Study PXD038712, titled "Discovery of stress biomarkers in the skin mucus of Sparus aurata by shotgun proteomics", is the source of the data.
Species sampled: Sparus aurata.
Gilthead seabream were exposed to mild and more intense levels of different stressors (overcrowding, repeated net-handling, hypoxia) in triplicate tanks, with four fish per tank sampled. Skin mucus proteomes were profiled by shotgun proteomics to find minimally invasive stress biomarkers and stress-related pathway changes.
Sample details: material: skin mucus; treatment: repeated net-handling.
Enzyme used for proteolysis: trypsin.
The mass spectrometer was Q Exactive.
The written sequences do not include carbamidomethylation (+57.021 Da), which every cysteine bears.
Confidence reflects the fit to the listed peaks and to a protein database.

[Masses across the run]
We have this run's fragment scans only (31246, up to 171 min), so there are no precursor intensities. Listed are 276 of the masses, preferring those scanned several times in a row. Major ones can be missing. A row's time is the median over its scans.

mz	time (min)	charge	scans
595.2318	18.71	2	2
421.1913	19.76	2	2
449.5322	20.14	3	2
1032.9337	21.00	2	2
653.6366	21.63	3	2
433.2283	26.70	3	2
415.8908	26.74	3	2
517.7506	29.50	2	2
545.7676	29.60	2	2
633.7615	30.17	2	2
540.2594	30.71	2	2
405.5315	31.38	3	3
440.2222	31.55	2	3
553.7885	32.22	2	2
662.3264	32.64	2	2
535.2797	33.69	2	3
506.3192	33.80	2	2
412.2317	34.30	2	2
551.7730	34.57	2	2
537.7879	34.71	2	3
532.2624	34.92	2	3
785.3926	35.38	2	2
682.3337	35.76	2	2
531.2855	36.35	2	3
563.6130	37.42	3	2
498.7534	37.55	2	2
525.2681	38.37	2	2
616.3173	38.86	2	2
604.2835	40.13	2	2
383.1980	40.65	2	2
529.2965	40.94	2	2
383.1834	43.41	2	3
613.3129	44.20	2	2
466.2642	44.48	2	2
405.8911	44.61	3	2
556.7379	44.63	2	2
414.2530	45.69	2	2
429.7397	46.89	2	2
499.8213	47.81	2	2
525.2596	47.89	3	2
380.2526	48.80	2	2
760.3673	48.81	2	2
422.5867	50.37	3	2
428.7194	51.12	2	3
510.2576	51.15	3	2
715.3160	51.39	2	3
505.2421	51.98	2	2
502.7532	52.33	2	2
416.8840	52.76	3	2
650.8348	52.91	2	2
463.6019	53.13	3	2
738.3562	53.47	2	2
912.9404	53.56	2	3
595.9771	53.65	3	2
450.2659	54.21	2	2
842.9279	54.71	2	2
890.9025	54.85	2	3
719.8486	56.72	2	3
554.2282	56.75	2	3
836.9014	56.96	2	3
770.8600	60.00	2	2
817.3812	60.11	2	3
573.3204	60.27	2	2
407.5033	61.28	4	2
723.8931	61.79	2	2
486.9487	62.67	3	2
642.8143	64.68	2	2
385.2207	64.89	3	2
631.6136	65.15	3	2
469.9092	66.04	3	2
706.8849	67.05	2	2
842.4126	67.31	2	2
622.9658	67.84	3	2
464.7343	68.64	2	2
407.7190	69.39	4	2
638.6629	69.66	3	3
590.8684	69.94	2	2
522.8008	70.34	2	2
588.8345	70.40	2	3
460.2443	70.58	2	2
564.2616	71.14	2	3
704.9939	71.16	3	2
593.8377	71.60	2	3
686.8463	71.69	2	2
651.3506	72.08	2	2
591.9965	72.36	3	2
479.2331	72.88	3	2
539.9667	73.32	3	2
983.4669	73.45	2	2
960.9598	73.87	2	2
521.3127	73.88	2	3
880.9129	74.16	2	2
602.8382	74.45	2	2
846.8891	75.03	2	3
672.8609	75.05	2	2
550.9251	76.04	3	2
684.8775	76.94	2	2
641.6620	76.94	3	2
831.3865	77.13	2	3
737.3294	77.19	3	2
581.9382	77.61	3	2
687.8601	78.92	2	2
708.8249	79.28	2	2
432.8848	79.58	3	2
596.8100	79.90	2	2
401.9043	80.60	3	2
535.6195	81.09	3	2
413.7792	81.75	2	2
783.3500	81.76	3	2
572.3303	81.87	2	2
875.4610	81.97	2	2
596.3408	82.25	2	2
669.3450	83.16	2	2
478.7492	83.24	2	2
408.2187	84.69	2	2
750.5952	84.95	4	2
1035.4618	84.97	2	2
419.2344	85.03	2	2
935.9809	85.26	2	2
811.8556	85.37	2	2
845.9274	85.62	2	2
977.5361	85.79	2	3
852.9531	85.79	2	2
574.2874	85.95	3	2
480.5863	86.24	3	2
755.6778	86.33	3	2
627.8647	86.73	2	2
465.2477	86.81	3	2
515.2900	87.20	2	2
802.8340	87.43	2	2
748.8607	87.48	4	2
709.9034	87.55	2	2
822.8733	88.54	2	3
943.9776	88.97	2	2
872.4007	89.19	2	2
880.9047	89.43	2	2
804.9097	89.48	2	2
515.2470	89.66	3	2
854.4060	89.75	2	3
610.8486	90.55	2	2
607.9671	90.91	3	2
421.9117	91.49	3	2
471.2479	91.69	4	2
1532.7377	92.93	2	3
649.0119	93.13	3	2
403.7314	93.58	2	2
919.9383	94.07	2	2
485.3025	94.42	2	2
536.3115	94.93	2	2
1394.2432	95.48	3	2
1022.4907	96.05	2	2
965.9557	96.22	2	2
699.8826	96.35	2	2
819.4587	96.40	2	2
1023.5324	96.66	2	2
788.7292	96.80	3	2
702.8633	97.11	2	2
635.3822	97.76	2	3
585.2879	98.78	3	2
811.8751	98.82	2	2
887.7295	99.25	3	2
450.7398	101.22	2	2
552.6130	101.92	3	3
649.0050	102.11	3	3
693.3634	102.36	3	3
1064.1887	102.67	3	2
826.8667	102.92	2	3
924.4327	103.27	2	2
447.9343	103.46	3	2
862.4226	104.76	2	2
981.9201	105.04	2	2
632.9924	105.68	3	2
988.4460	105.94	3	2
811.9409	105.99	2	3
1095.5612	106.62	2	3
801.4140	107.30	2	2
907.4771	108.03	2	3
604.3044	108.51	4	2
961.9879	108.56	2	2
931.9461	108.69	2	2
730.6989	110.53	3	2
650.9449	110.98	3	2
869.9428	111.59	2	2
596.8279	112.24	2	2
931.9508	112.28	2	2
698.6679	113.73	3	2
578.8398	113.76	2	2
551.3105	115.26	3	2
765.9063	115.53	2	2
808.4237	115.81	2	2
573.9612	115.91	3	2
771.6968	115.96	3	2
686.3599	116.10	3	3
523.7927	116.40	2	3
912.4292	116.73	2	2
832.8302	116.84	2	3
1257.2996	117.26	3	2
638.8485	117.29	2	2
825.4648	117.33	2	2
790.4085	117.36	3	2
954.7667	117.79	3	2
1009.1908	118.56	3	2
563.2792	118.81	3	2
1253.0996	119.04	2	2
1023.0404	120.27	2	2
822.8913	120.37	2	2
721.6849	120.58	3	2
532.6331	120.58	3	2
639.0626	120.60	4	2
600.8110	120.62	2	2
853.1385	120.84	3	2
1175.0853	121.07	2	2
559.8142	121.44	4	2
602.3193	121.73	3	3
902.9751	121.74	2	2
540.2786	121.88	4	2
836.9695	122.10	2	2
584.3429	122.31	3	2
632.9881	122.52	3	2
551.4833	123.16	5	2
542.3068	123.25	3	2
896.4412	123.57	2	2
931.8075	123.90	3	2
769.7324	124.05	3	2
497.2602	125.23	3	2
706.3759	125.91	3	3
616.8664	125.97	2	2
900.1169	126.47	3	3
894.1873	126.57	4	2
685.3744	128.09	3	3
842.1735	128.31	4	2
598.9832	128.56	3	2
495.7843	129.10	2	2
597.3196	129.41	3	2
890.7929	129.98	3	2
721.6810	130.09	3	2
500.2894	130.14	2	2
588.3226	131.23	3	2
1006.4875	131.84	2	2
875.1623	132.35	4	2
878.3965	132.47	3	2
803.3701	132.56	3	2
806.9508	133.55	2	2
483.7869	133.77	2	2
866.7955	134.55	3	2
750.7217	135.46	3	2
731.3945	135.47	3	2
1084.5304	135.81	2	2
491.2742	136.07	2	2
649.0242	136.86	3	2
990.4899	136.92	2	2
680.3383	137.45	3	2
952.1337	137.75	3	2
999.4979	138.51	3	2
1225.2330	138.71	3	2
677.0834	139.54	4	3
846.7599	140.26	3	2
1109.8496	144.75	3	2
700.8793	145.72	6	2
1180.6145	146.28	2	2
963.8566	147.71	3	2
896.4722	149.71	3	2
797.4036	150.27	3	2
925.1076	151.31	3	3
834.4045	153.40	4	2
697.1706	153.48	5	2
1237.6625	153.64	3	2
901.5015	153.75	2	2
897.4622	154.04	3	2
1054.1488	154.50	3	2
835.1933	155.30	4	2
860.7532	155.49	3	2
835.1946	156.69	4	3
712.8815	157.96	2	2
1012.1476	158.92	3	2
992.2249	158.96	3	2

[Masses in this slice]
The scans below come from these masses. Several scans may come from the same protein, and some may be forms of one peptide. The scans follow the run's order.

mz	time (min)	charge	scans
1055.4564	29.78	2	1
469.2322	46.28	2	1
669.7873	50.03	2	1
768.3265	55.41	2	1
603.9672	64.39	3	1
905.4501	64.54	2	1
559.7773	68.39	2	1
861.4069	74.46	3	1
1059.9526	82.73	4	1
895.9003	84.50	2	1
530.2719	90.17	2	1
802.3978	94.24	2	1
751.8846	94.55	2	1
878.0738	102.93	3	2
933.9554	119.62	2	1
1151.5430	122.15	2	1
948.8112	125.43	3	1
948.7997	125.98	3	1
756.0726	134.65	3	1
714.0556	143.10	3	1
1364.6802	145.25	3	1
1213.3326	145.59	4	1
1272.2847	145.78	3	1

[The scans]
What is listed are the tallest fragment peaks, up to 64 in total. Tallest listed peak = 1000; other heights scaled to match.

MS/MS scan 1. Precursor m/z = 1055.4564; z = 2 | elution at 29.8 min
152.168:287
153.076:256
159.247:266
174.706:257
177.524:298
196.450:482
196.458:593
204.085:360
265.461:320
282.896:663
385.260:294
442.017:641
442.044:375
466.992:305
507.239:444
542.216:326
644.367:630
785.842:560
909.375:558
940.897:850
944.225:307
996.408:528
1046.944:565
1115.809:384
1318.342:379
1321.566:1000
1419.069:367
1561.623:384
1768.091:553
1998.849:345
Peak assignments: y5 = 507.239 | y9 = 909.375 | y10 = 996.408 | y13 = 1321.566 | y19²⁺ = 940.897 | precursor-NH3²⁺ = 1046.944
Sequence: QTPSSSNSPDLSTEGDADSSK - strong
Source protein: Protein phosphatase 4, regulatory subunit 2a (LOC115585142, A0A671U4F3)

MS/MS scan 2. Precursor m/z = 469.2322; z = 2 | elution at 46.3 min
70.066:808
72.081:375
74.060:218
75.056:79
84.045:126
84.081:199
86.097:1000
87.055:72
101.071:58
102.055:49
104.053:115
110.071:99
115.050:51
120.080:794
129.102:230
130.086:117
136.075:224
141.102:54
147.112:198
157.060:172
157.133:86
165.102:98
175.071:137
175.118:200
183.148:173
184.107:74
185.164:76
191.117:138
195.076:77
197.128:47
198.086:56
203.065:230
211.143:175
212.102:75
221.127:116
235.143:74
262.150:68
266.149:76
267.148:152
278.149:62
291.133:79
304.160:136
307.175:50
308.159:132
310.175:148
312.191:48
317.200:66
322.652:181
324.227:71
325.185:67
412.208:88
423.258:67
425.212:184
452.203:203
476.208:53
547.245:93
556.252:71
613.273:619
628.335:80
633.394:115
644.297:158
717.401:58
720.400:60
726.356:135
Peak assignments: y1 = 175.118 | y2 = 262.150 | y3 = 425.212 | y4 = 556.252 | y5 = 613.273 | y6 = 726.356 | y7²⁺ = 412.208 | b2 = 212.102 | b3 = 325.185 | b2-NH3 = 195.076 | b3-H2O = 307.175 | b3-NH3 = 308.159 | a1 = 87.055 | a2 = 184.107 | Imm-P = 70.066 | Imm-L/I = 86.097 | Imm-M = 104.053 | Imm-Y = 136.075
Sequence: NPLGMYSR - very strong
Source protein: Arachidonate 15-lipoxygenase type B (LOC115591227, A0A671X1D3)

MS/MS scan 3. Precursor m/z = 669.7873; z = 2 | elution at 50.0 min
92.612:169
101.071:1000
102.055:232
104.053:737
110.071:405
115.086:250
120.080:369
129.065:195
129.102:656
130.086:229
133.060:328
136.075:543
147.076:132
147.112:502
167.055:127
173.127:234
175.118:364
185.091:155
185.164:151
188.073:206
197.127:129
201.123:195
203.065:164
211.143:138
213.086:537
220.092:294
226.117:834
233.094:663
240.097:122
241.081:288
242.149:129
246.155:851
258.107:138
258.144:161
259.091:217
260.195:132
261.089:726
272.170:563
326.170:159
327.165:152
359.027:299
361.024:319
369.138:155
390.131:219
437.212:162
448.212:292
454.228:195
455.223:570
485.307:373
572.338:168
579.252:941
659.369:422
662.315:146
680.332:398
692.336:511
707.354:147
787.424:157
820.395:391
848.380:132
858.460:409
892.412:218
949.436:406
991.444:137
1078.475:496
Peak assignments: y1 = 175.118 | y2 = 246.155 | y4 = 448.212 | y5 = 579.252 | y6 = 692.336 | y7 = 820.395 | y8 = 949.436 | y9 = 1078.475 | b2 = 261.089 | b3 = 390.131 | a2 = 233.094 | Imm-Q = 101.071 | Imm-E = 102.055 | Imm-M = 104.053
Sequence: MEEEQIMSDAR - very strong
Source protein: Protein phosphatase 1 regulatory subunit (ppp1r12c, A0A671TMA3)

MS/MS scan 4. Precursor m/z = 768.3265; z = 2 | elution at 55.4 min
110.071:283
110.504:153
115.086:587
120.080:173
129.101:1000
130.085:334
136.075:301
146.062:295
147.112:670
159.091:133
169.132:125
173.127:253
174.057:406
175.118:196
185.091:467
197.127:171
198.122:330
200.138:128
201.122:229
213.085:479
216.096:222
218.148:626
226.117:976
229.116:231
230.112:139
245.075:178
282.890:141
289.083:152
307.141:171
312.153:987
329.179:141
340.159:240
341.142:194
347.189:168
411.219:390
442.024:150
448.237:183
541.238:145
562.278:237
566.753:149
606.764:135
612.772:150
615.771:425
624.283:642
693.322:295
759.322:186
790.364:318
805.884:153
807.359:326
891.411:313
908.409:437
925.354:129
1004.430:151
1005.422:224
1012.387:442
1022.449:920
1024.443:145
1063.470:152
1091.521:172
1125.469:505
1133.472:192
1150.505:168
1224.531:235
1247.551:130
Peak assignments: y1 = 147.112 | y2 = 218.148 | y3 = 347.189 | y4 = 448.237 | y5 = 562.278 | y6 = 693.322 | y7 = 807.359 | y8 = 908.409 | y9 = 1022.449 | y10 = 1150.505 | y11 = 1247.551 | y11²⁺ = 624.283 | b1 = 174.057 | b2 = 289.083 | y1-H2O = 129.101 | y1-NH3 = 130.085 | y2-H2O = 200.138 | y2-NH3 = 201.122 | y3-H2O = 329.179 | y9-H2O = 1004.430 | y9-NH3 = 1005.422 | y10-NH3 = 1133.472 | y10-H2O²⁺ = 566.753 | y11-NH3²⁺ = 615.771 | a1 = 146.062 | precursor-H2O²⁺ = 759.322 | internal PQN = 340.159 | internal DPQ = 341.142
Sequence: (ac)-MDPQNTNMNTEAK - very strong
Source protein: Glutamate--cysteine ligase regulatory subunit (gclm, A0A671VHV3)

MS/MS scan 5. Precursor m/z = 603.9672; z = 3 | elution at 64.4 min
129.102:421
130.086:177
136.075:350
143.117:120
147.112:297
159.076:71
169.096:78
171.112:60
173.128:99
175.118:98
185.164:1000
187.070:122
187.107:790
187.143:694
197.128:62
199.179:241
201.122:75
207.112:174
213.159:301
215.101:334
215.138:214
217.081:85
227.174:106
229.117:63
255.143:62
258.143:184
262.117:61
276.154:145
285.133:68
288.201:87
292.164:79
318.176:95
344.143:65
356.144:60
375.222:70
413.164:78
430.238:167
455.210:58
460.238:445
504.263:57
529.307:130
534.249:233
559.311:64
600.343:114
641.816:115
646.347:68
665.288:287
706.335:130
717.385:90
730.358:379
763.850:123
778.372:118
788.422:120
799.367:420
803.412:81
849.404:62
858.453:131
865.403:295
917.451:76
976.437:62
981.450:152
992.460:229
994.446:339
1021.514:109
Peak assignments: y1 = 147.112 | y2 = 276.154 | y3 = 375.222 | y4 = 504.263 | y6 = 730.358 | y7 = 858.453 | y8 = 1021.514 | y11²⁺ = 641.816 | y12²⁺ = 706.335 | y13²⁺ = 763.850 | y14²⁺ = 799.367 | b2 = 213.159 | y1-H2O = 129.102 | y1-NH3 = 130.086 | y2-H2O = 258.143 | a2 = 185.164 | internal GGF = 262.117 | internal PEE = 356.144 | internal PEEV = 455.210 | Imm-Y = 136.075
Sequence: LVADEGGFYKPEEVEK - very strong
Source protein: GTPase IMAP family member 9-like (gimap4, A0A671VU10)
Likely co-fragmented peptide: DVESLMSEGNK [z=2] - b2 = 215.101 | y3 = 318.176 | b3 = 344.143 | y5 = 534.249 | y6 = 665.288 | y7 = 778.372 | y8 = 865.403 | y9 = 994.446

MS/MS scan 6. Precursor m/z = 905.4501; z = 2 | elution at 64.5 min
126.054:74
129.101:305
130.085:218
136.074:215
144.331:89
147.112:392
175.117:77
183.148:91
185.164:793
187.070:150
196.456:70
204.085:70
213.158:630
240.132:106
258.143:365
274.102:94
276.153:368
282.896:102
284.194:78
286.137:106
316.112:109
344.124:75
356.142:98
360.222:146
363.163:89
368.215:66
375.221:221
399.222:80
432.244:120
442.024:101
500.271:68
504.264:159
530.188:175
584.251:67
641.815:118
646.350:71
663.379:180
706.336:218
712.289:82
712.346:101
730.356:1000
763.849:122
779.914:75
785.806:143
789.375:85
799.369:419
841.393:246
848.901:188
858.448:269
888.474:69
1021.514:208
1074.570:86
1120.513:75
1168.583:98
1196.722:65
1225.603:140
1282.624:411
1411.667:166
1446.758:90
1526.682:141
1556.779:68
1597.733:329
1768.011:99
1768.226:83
Same neutral mass as scan 5, in a different charge state and at about the same time. Recurring here: that scan's y4, y6, y7, y8, y11²⁺, y12²⁺, y13²⁺ and y14²⁺.
Peak assignments: y1 = 147.112 | y2 = 276.153 | y3 = 375.221 | y4 = 504.264 | y6 = 730.356 | y7 = 858.448 | y8 = 1021.514 | y9 = 1168.583 | y10 = 1225.603 | y11 = 1282.624 | y11²⁺ = 641.815 | y12 = 1411.667 | y12²⁺ = 706.336 | y13 = 1526.682 | y13²⁺ = 763.849 | y14 = 1597.733 | y14²⁺ = 799.369 | y15²⁺ = 848.901 | b2 = 213.158 | b3 = 284.194 | b4 = 399.222 | b8 = 789.375 | y1-H2O = 129.101 | y1-NH3 = 130.085 | y2-H2O = 258.143 | y6-H2O = 712.346 | a2 = 185.164 | internal AD = 187.070 | internal VAD = 286.137 | internal ADE = 316.112 | internal PEE = 356.142 | internal PEEVE = 584.251 | Imm-Y = 136.074
Sequence: LVADEGGFYKPEEVEK - very strong
Source protein: GTPase IMAP family member 9-like (gimap4, A0A671VU10)

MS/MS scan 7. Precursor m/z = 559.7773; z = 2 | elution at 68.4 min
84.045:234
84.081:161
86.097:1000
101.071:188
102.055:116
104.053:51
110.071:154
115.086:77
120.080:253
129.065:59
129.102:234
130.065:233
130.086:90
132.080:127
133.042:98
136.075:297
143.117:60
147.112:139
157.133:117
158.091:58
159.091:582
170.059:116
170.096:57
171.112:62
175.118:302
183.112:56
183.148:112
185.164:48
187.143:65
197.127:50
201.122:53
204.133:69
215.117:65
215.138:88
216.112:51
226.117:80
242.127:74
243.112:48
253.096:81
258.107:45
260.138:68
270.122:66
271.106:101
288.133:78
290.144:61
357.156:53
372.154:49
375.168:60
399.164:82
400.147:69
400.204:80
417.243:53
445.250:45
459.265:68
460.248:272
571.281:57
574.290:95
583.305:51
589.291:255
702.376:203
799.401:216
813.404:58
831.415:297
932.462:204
Peak assignments: y1 = 175.118 | y2 = 290.144 | y4 = 460.248 | y5 = 589.291 | y6 = 702.376 | y7 = 831.415 | y8 = 932.462 | b2 = 288.133 | y1-NH3 = 158.091 | y5-H2O = 571.281 | y7-H2O = 813.404 | b2-H2O = 270.122 | b3-H2O = 399.164 | a2 = 260.138 | internal GI-CO = 143.117 | internal GI = 171.112 | Imm-E-H2O = 84.045 | Imm-L/I = 86.097 | Imm-E = 102.055 | Imm-W = 159.091
Sequence: WTEIEGIDR - very strong
Source protein: Arachidonate 15-lipoxygenase type B (LOC115591227, A0A671X1D3)
Likely co-fragmented peptide: ITCLCQVPQDVANR [z=3] - b2 = 215.138 | b3 = 375.168 | y4 = 459.265 | y5 = 574.290 | y7 = 799.401

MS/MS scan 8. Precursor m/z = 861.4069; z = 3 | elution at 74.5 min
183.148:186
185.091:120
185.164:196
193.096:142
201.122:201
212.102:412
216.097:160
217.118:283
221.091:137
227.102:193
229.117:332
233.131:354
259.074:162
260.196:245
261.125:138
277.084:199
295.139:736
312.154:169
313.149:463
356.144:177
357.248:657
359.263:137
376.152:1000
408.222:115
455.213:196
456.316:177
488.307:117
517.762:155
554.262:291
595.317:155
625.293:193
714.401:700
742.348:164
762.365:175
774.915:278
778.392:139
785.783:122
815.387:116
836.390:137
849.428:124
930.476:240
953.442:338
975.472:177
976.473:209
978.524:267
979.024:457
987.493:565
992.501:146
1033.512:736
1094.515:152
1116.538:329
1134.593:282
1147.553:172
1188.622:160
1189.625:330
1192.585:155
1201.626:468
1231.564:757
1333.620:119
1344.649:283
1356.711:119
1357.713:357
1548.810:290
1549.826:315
Peak assignments: y8 = 778.392 | y9 = 849.428 | y11 = 1033.512 | y12 = 1147.553 | y14 = 1333.620 | y18²⁺ = 815.387 | b8 = 742.348 | b10 = 953.442
Sequence: APTAGASWPNPGAAGENPSAATTAASEK - strong
Source protein: Rho GTPase-activating protein 10 (ARHGAP10, A0A671UTK1)
Likely co-fragmented peptide: VEM(ox)IDEGSEPEEVIK [z=2] - b2 = 229.117 | y2 = 260.196 | y3 = 359.263 | b3 = 376.152 | y4 = 488.307 | y6 = 714.401 | y8 = 930.476 | y9 = 987.493 | y10 = 1116.538 | y11 = 1231.564 | y12 = 1344.649

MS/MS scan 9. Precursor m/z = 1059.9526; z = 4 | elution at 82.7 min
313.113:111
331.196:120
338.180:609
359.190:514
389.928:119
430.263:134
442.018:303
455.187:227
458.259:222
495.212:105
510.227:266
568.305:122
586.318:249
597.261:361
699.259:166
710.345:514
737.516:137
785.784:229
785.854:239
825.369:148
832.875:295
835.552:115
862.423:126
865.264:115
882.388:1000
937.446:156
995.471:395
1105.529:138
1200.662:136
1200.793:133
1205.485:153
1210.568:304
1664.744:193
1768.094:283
Peak assignments: y2 = 338.180 | y4 = 510.227 | y5 = 597.261 | y6 = 710.345 | y7 = 825.369 | y8 = 882.388 | y9 = 995.471 | y11 = 1210.568 | y15 = 1664.744 | y15²⁺ = 832.875 | b4 = 359.190 | b5 = 458.259 | b6 = 586.318 | y10-H2O = 1105.529 | b6-H2O = 568.305 | a4 = 331.196 | a5 = 430.263 | internal PNNE = 455.187
Sequence: STGIVQPGGENEDEDAHSDDTNSNTPNNESQLGDLSGDYR picked at isotope +2 - moderate
Source protein: Protein phosphatase 1 regulatory subunit (ppp1r12c, A0A671TMA3), if the peptide is right

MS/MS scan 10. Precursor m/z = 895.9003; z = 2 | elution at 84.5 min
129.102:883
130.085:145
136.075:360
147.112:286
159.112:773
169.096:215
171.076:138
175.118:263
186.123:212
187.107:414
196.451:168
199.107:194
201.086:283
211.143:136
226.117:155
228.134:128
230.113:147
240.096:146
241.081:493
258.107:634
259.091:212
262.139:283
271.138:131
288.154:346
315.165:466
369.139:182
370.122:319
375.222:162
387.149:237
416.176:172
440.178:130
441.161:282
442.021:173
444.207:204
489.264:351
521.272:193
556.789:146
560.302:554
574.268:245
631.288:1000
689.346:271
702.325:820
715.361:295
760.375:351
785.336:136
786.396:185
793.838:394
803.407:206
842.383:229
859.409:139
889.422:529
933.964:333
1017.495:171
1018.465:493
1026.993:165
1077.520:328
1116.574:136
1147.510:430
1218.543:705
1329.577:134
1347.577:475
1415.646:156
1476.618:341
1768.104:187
Peak assignments: y1 = 147.112 | y2 = 262.139 | y3 = 375.222 | y4 = 489.264 | y5 = 560.302 | y6 = 689.346 | y7 = 760.375 | y8 = 889.422 | y9 = 1018.465 | y10 = 1147.510 | y11 = 1218.543 | y12 = 1347.577 | y13 = 1476.618 | b2 = 187.107 | b3 = 315.165 | b4 = 444.207 | y1-H2O = 129.102 | y1-NH3 = 130.085 | y12-H2O = 1329.577 | y14-H2O²⁺ = 793.838 | b2-H2O = 169.096 | a2 = 159.112 | internal EA = 201.086 | internal VQ = 228.134 | internal QE-CO = 230.113 | internal QE-H2O = 240.096 | internal EE-H2O = 241.081 | internal QE = 258.107 | internal EE = 259.091 | internal QEE-H2O = 369.139 | internal QEE = 387.149
Sequence: SVQEEAEEEAEANLDK - very strong
Source protein: Intersectin 1 (ITSN1, A0A671WMD2)

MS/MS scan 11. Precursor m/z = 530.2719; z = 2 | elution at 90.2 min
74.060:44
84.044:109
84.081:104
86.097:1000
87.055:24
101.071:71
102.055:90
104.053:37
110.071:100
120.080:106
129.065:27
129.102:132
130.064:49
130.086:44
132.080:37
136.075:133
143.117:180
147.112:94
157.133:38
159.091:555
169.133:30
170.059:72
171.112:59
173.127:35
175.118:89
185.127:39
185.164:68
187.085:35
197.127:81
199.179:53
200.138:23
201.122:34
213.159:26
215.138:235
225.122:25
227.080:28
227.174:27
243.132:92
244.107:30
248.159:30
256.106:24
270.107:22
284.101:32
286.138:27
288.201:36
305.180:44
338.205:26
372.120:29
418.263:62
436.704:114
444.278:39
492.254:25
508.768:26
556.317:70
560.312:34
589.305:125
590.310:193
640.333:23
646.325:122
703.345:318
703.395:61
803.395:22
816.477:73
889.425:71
Peak assignments: y1 = 175.118 | y4 = 492.254 | y5 = 589.305 | y6 = 646.325 | y7 = 703.345 | y8 = 889.425 | b2 = 171.112 | y8-NH3²⁺ = 436.704 | a2 = 143.117 | internal WG = 244.107 | Imm-L/I = 86.097 | Imm-Y = 136.075 | Imm-W = 159.091
Sequence: GLWGGPGPYR - very strong
Source protein: Sulfide:quinone oxidoreductase, mitochondrial (SQOR, A0A671WFM4)

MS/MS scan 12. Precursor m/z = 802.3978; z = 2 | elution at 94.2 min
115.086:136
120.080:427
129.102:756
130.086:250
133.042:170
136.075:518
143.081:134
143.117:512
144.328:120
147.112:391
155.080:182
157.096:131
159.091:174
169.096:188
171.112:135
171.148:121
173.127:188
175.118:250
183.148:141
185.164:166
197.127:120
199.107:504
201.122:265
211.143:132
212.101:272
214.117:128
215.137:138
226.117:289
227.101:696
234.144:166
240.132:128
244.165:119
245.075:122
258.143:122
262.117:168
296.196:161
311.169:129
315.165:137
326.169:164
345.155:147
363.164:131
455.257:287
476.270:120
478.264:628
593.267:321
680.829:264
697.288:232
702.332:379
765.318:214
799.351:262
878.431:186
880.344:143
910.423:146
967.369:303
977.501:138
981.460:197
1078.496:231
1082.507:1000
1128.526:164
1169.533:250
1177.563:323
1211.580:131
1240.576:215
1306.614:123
Peak assignments: y1 = 147.112 | y2 = 234.144 | y4 = 478.264 | y9 = 1078.496 | y10 = 1177.563 | y11 = 1306.614 | y12²⁺ = 702.332 | b2 = 201.122 | y1-H2O = 129.102 | y1-NH3 = 130.086 | a2 = 173.127 | internal PEV = 326.169 | Imm-F = 120.080
Sequence: ISPEVDEDQLPFSK - very strong
Source protein: Kinase suppressor of ras 1b (KSR1, A0A671VPA2)
Likely co-fragmented peptide: MSM(ox)ASPSVGSMFMAR [z=2] - y1 = 175.118 | y7 = 799.351 | y10 = 1082.507 | y11 = 1169.533 | y12 = 1240.576

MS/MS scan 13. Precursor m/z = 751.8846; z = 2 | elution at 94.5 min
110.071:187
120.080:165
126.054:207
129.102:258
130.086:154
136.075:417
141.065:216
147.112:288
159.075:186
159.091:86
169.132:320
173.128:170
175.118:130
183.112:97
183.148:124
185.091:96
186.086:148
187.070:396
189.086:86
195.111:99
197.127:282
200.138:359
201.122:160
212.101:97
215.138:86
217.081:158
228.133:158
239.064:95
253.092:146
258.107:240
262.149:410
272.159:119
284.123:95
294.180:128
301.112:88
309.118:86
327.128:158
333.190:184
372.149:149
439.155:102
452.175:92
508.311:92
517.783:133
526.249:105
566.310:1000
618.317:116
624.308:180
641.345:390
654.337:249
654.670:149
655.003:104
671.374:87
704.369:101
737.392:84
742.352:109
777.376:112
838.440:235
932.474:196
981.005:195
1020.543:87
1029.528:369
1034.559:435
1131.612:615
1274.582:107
Peak assignments: y1 = 147.112 | y2 = 333.190 | y4 = 624.308 | y5 = 737.392 | y6 = 838.440 | y8 = 1034.559 | y8²⁺ = 517.783 | y9 = 1131.612 | y9²⁺ = 566.310 | b2 = 187.070 | b3 = 258.107 | b4 = 372.149 | y1-H2O = 129.102 | y1-NH3 = 130.086 | b5-NH3 = 452.175 | a2 = 159.075 | internal PPV = 294.180 | internal DAN = 301.112 | internal PPVTI = 508.311 | internal PPVTIY = 671.374 | Imm-Y = 136.075 | Imm-W = 159.091
Sequence: ADANPPVTIYQWK - very strong
Source protein: Nectin cell adhesion molecule 1 (NECTIN1, A0A671XPF7)

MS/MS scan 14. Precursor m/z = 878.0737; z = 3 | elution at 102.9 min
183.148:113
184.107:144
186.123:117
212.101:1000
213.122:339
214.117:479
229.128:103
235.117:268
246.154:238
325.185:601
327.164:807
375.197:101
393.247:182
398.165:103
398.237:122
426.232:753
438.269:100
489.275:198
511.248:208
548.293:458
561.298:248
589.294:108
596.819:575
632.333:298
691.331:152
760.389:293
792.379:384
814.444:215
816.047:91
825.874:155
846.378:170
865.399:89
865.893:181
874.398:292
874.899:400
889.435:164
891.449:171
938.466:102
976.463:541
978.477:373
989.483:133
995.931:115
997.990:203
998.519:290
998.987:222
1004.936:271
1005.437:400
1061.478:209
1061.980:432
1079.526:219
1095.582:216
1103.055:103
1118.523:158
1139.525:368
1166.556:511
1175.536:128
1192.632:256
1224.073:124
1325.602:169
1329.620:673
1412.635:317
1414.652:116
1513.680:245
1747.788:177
Peak assignments: y2 = 246.154 | y3 = 375.197 | y5 = 561.298 | y6 = 632.333 | y7 = 760.389 | y8 = 889.435 | y9 = 976.463 | y10 = 1139.525 | y11 = 1325.602 | y12 = 1412.635 | y13 = 1513.680 | y14²⁺ = 825.874 | y15 = 1747.788 | y15²⁺ = 874.398 | y17²⁺ = 1004.936 | y18²⁺ = 1061.478 | y21³⁺ = 816.047 | b4 = 398.165 | b5 = 511.248 | y2-NH3 = 229.128 | y15-H2O²⁺ = 865.399 | y15-NH3²⁺ = 865.893 | y17-H2O²⁺ = 995.931 | internal PNL = 325.185 | internal PNLI = 438.269 | y15²⁺ M+1 = 874.899 | y17²⁺ M+1 = 1005.437 | y18²⁺ M+1 = 1061.980
Sequence: DAPNLICTPHTSWYSEQASVEAR - very strong
Source protein: C-terminal binding protein 1 (ctbp1, A0A671VHQ3)
Likely co-fragmented peptide: GPNQGPHGTPQKPQQNQSLPIIPPPSPGPALTMK [z=4] - y8 = 814.444 | b9 = 846.378 | y11 = 1095.582 | y12 = 1192.632

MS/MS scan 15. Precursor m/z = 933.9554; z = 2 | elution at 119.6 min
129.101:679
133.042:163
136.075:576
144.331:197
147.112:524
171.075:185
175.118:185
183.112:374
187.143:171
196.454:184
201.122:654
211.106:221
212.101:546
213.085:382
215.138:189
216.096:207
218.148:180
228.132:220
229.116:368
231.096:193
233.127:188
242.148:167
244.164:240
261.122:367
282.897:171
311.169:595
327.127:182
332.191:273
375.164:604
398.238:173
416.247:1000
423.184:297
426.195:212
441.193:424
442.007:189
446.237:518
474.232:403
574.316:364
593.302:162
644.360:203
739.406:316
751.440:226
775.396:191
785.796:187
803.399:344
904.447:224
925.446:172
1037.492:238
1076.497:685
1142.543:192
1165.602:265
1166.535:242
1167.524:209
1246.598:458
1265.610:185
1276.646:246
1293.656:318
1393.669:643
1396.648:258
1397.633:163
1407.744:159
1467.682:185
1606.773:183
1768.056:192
Peak assignments: y1 = 147.112 | y2 = 218.148 | y4 = 416.247 | y8 = 904.447 | y10 = 1076.497 | y12 = 1246.598 | y13 = 1393.669 | y15 = 1606.773 | b2 = 261.122 | b3 = 375.164 | b4 = 474.232 | y1-H2O = 129.101 | y2-NH3 = 201.122 | y4-H2O = 398.238 | a2 = 233.127 | a4 = 446.237 | internal GIG = 228.132 | internal PNV = 311.169 | Imm-C(cam) = 133.042 | Imm-Y = 136.075
Sequence: YPNVFGIGDCTNLPTAK - very strong
Source protein: Sulfide:quinone oxidoreductase, mitochondrial (SQOR, A0A671WFM4)

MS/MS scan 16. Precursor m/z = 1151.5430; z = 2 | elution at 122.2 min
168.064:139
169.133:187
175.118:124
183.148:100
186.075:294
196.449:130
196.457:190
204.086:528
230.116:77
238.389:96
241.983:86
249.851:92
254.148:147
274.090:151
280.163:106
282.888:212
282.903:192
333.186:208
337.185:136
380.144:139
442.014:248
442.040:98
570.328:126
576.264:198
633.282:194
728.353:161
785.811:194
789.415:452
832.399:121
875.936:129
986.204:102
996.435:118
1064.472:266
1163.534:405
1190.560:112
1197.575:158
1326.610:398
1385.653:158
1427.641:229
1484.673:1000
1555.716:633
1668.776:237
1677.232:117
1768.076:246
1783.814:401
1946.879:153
Peak assignments: y1 = 175.118 | y3 = 333.186 | y8 = 789.415 | y10 = 1064.472 | y11 = 1163.534 | y12 = 1326.610 | y13 = 1427.641 | y14 = 1484.673 | y15 = 1555.716 | y16 = 1668.776 | y17 = 1783.814 | y18 = 1946.879 | b3 = 254.148 | b6 = 633.282 | b4-H2O = 337.185 | b7-H2O = 728.353 | internal TYD = 380.144 | internal PVTYD = 576.264
Sequence: GPVTYDLAGTYVCDATNGIGTR picked at isotope +1 - very strong
Source protein: Nectin cell adhesion molecule 1 (NECTIN1, A0A671XPF7)

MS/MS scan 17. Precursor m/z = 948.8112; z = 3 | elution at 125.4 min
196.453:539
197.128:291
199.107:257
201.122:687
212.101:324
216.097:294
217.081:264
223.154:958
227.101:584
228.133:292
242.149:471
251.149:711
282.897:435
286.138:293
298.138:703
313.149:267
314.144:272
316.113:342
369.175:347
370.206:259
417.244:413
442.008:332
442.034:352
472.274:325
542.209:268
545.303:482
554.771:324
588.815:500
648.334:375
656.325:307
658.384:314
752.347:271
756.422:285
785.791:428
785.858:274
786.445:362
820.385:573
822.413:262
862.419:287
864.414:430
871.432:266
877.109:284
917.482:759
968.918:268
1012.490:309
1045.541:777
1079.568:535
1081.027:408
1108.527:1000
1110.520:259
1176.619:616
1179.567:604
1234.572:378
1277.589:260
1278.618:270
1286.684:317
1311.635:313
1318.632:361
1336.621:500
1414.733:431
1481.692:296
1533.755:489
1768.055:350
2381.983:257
Peak assignments: y10 = 864.414 | y12 = 1108.527 | y12²⁺ = 554.771 | y13 = 1179.567 | y17 = 1533.755 | b2 = 251.149 | b11 = 1311.635 | b11²⁺ = 656.325 | b25²⁺ = 1278.618 | y15-NH3 = 1318.632 | a2 = 223.154 | internal SGA = 216.097 | internal GVA = 228.133
Sequence: HIIFTAETHNFPTGVAPFSGATTGTGGR - strong
Source protein: Phosphoribosylformylglycinamidine synthase (PFAS, A0A671VX58)

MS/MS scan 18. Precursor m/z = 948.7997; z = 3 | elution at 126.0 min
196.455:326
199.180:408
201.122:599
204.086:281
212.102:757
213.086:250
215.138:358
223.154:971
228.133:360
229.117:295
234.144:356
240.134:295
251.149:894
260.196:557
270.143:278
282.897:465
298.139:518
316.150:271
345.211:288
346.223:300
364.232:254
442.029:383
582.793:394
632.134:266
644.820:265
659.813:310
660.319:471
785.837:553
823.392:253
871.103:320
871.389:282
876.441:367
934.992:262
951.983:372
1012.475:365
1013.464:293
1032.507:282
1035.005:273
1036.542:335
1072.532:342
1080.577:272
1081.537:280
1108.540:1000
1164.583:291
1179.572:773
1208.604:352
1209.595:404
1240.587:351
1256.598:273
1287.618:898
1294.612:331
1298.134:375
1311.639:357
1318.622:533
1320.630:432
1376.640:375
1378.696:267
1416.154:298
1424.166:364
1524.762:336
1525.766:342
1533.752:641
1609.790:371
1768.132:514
The same precursor as scan 17. Recurring here: that scan's b2, b11, y12, y13 and y17.
Peak assignments: y12 = 1108.540 | y13 = 1179.572 | y17 = 1533.752 | y22²⁺ = 1081.537 | b2 = 251.149 | b3 = 364.232 | b10 = 1164.583 | b10²⁺ = 582.793 | b11 = 1311.639 | y15-NH3 = 1318.622 | y15-NH3²⁺ = 659.813 | y22-H2O²⁺ = 1072.532 | b3-H2O = 346.223 | b9-H2O = 1032.507 | b11-NH3 = 1294.612 | b26-H2O²⁺ = 1298.134 | a2 = 223.154 | internal GVA = 228.133 | y15-NH3²⁺ M+1 = 660.319
Sequence: HIIFTAETHNFPTGVAPFSGATTGTGGR - strong
Source protein: Phosphoribosylformylglycinamidine synthase (PFAS, A0A671VX58)

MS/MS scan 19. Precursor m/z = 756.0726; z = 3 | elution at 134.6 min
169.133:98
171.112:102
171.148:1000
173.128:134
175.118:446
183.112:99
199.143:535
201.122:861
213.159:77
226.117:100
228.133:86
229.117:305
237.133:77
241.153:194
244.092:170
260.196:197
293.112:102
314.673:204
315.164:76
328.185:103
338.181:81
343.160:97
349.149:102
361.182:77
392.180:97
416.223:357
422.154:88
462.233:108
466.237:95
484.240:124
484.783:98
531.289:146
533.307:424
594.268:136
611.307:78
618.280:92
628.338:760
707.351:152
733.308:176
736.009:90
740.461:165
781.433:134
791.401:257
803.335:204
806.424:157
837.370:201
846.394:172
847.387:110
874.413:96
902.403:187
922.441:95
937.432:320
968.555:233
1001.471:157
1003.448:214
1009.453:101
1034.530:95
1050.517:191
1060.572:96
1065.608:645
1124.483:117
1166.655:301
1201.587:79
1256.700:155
Peak assignments: y2 = 260.196 | y7 = 740.461 | y9 = 968.555 | y9²⁺ = 484.783 | y10 = 1065.608 | y10²⁺ = 533.307 | y11 = 1166.655 | y18²⁺ = 1034.530 | b2 = 199.143 | b3 = 328.185 | b8 = 1001.471 | b10 = 1201.587 | a2 = 171.148 | internal HVT = 338.181 | internal VEY = 392.180 | internal EYE = 422.154 | internal PPMGPN = 594.268
Sequence: VVEYEMLHVTPPMGPNLVIK - strong
Source protein: Sulfide:quinone oxidoreductase, mitochondrial (SQOR, A0A671WFM4)

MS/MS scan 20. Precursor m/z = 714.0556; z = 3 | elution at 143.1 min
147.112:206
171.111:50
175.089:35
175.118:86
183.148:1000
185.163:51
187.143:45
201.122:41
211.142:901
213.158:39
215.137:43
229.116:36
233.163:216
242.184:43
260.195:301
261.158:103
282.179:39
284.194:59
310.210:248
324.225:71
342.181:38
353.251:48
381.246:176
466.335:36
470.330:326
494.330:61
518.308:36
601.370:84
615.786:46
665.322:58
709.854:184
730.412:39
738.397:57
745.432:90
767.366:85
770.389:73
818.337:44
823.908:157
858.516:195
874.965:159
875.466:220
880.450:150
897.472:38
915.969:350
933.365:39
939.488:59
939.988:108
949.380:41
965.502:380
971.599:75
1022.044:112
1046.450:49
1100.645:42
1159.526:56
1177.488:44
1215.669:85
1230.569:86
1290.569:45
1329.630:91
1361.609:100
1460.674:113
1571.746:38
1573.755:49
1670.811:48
Peak assignments: y1 = 147.112 | y2 = 260.195 | y3²⁺ = 187.143 | y4 = 470.330 | y5 = 601.370 | y6 = 730.412 | y12²⁺ = 709.854 | y13²⁺ = 767.366 | y14²⁺ = 823.908 | y15²⁺ = 880.450 | y16²⁺ = 915.969 | y17²⁺ = 965.502 | y18²⁺ = 1022.044 | b2 = 211.142 | b3 = 310.210 | b4 = 381.246 | b5 = 494.330 | b14²⁺ = 770.389 | b15 = 1670.811 | y2-H2O = 242.184 | a2 = 183.148 | a4 = 353.251 | a5 = 466.335 | internal VA = 171.111 | internal LV-CO = 185.163 | internal TV = 201.122 | internal LV = 213.158 | internal LD = 229.116 | internal LVA = 284.194 | internal PIL = 324.225 | internal MPI = 342.181
Sequence: PLVALLDGRDCTVEMPILK - very strong
Source protein: C-terminal binding protein 1 (ctbp1, A0A671VHQ3)

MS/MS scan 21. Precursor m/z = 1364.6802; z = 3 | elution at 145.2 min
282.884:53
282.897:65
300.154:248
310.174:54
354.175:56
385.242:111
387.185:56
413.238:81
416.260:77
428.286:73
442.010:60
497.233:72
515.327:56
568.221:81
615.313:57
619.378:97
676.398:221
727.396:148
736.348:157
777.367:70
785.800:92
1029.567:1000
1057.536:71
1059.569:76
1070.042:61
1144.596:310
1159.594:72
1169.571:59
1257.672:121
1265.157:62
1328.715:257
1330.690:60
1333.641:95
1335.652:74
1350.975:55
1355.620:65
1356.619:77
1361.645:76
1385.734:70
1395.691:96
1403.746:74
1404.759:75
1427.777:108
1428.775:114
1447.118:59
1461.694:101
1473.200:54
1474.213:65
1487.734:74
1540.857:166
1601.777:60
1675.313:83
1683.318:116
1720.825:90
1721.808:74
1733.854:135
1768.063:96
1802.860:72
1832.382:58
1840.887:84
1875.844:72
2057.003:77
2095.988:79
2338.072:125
Peak assignments: y2 = 310.174 | y5 = 619.378 | y6 = 676.398 | y9 = 1029.567 | y10 = 1144.596 | y11 = 1257.672 | y12 = 1328.715 | y13 = 1427.777 | y14 = 1540.857 | y28²⁺ = 1601.777 | y29²⁺ = 1683.318 | b3 = 300.154 | b4 = 413.238 | b7 = 727.396 | b15 = 1720.825 | a4 = 385.242 | internal PQQ = 354.175 | internal ADIS = 387.185 | y13 M+1 = 1428.775
Sequence: LADISQVYTQNAEMRPLGCCMILVAIDPQQGPVLYK - strong
Source protein: Proteasome subunit alpha type (LOC115597562, A0A671UPK0)

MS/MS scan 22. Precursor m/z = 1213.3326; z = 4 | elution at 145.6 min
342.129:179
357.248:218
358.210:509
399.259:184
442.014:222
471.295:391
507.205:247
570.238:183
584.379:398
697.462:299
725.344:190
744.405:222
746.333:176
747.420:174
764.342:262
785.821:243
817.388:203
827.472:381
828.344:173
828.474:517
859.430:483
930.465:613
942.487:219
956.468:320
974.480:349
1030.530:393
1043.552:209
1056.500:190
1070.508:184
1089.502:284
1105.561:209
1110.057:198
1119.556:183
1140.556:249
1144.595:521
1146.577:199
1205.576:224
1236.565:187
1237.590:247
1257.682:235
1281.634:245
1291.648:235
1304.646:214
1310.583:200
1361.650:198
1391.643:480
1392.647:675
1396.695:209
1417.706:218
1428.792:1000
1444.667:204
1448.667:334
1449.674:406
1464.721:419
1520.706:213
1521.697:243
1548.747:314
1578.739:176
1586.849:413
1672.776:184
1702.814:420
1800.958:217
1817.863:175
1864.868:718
Peak assignments: nothing assigned
Sequence: no confident match

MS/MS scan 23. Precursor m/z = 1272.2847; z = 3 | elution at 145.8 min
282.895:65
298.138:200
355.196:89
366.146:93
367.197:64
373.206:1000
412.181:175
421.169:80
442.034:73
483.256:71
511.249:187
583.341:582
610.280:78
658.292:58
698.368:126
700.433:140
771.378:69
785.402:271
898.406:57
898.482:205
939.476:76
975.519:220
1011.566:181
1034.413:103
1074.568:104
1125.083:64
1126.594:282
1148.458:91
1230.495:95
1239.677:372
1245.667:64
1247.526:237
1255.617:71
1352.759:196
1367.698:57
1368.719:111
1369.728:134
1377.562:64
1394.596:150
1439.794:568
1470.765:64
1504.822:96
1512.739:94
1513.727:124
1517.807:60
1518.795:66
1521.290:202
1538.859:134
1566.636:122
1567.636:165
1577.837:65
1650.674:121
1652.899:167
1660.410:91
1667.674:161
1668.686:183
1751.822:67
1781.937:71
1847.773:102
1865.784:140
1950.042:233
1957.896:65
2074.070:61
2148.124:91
Peak assignments: y3 = 373.206 | y5 = 583.341 | y6 = 698.368 | y7 = 785.402 | y8 = 898.482 | y9 = 1011.566 | y10 = 1126.594 | y11 = 1239.677 | y12 = 1352.759 | y13 = 1439.794 | y14 = 1538.859 | y15 = 1652.899 | y16 = 1781.937 | y18 = 1950.042 | y18²⁺ = 975.519 | y20 = 2148.124 | y20²⁺ = 1074.568 | y21²⁺ = 1125.083 | b9 = 1034.413 | b10 = 1148.458 | b11 = 1247.526 | b12 = 1394.596 | b14 = 1566.636 | b15 = 1667.674 | b17 = 1865.784 | y3-H2O = 355.196 | b11-NH3 = 1230.495 | b12-NH3 = 1377.562 | b17-H2O = 1847.773 | internal PAE = 298.138 | internal PTPA = 367.197 | internal PAEN = 412.181 | internal FGDT = 421.169 | internal PAENV = 511.249 | internal PTPAEN = 610.280 | b14 M+1 = 1567.636 | b15 M+1 = 1668.686
Sequence: FENNKGDNDNVFGDTPTPAENVSILDILSDPIPEK - very strong
Source protein: Phosphatidylinositol transfer protein cytoplasmic 1b (pitpnc1b, A0A671XKD9)

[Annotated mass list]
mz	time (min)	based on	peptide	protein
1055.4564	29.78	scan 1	QTPSSSNSPDLSTEGDADSSK	Protein phosphatase 4, regulatory subunit 2a (A0A671U4F3)
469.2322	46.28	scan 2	NPLGMYSR	Arachidonate 15-lipoxygenase type B (A0A671X1D3)
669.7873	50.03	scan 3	MEEEQIMSDAR	ppp1r12c
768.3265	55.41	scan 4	(ac)-MDPQNTNMNTEAK	gclm
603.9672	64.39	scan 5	LVADEGGFYKPEEVEK	gimap4
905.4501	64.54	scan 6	LVADEGGFYKPEEVEK	gimap4
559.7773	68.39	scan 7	WTEIEGIDR	Arachidonate 15-lipoxygenase type B (A0A671X1D3)
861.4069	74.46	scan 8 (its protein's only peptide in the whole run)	APTAGASWPNPGAAGENPSAATTAASEK	ARHGAP10 (rests on one peptide)
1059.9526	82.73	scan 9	STGIVQPGGENEDEDAHSDDTNSNTPNNESQLGDLSGDYR picked at isotope +2 (uncertain)	ppp1r12c, if the peptide is right
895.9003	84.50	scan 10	SVQEEAEEEAEANLDK	ITSN1
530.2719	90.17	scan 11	GLWGGPGPYR	SQOR
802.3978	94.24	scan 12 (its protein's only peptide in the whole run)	ISPEVDEDQLPFSK	KSR1 (rests on one peptide)
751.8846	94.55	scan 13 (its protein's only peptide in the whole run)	ADANPPVTIYQWK	NECTIN1 (rests on one peptide)
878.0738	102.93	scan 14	DAPNLICTPHTSWYSEQASVEAR	ctbp1
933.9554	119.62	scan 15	YPNVFGIGDCTNLPTAK	SQOR
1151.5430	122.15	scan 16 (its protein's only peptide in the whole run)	GPVTYDLAGTYVCDATNGIGTR picked at isotope +1	NECTIN1 (rests on one peptide)
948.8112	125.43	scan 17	HIIFTAETHNFPTGVAPFSGATTGTGGR	PFAS
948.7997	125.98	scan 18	HIIFTAETHNFPTGVAPFSGATTGTGGR	PFAS
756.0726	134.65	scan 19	VVEYEMLHVTPPMGPNLVIK	SQOR
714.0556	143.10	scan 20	PLVALLDGRDCTVEMPILK	ctbp1
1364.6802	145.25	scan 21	LADISQVYTQNAEMRPLGCCMILVAIDPQQGPVLYK	Proteasome subunit alpha type (A0A671UPK0)
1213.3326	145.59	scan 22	unknown	-
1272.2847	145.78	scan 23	FENNKGDNDNVFGDTPTPAENVSILDILSDPIPEK	pitpnc1b

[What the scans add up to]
- Scans 2 and 7: 2 peptides of Arachidonate 15-lipoxygenase type B (LOC115591227, A0A671X1D3). These scans cover residues 119-126 and 195-203 of its 661 residues.
- Scans 11, 15 and 19: 3 peptides of Sulfide:quinone oxidoreductase, mitochondrial (SQOR, A0A671WFM4). These scans cover residues 344-363, 386-402 and 491-500 of its 508 residues.
- Scans 13 and 16: 2 peptides of Nectin cell adhesion molecule 1 (NECTIN1, A0A671XPF7). These scans cover residues 268-280 and 301-322 of its 496 residues.
- Scans 14 and 20: 2 peptides of C-terminal binding protein 1 (ctbp1, A0A671VHQ3). These scans cover residues 70-88 and 348-370 of its 479 residues.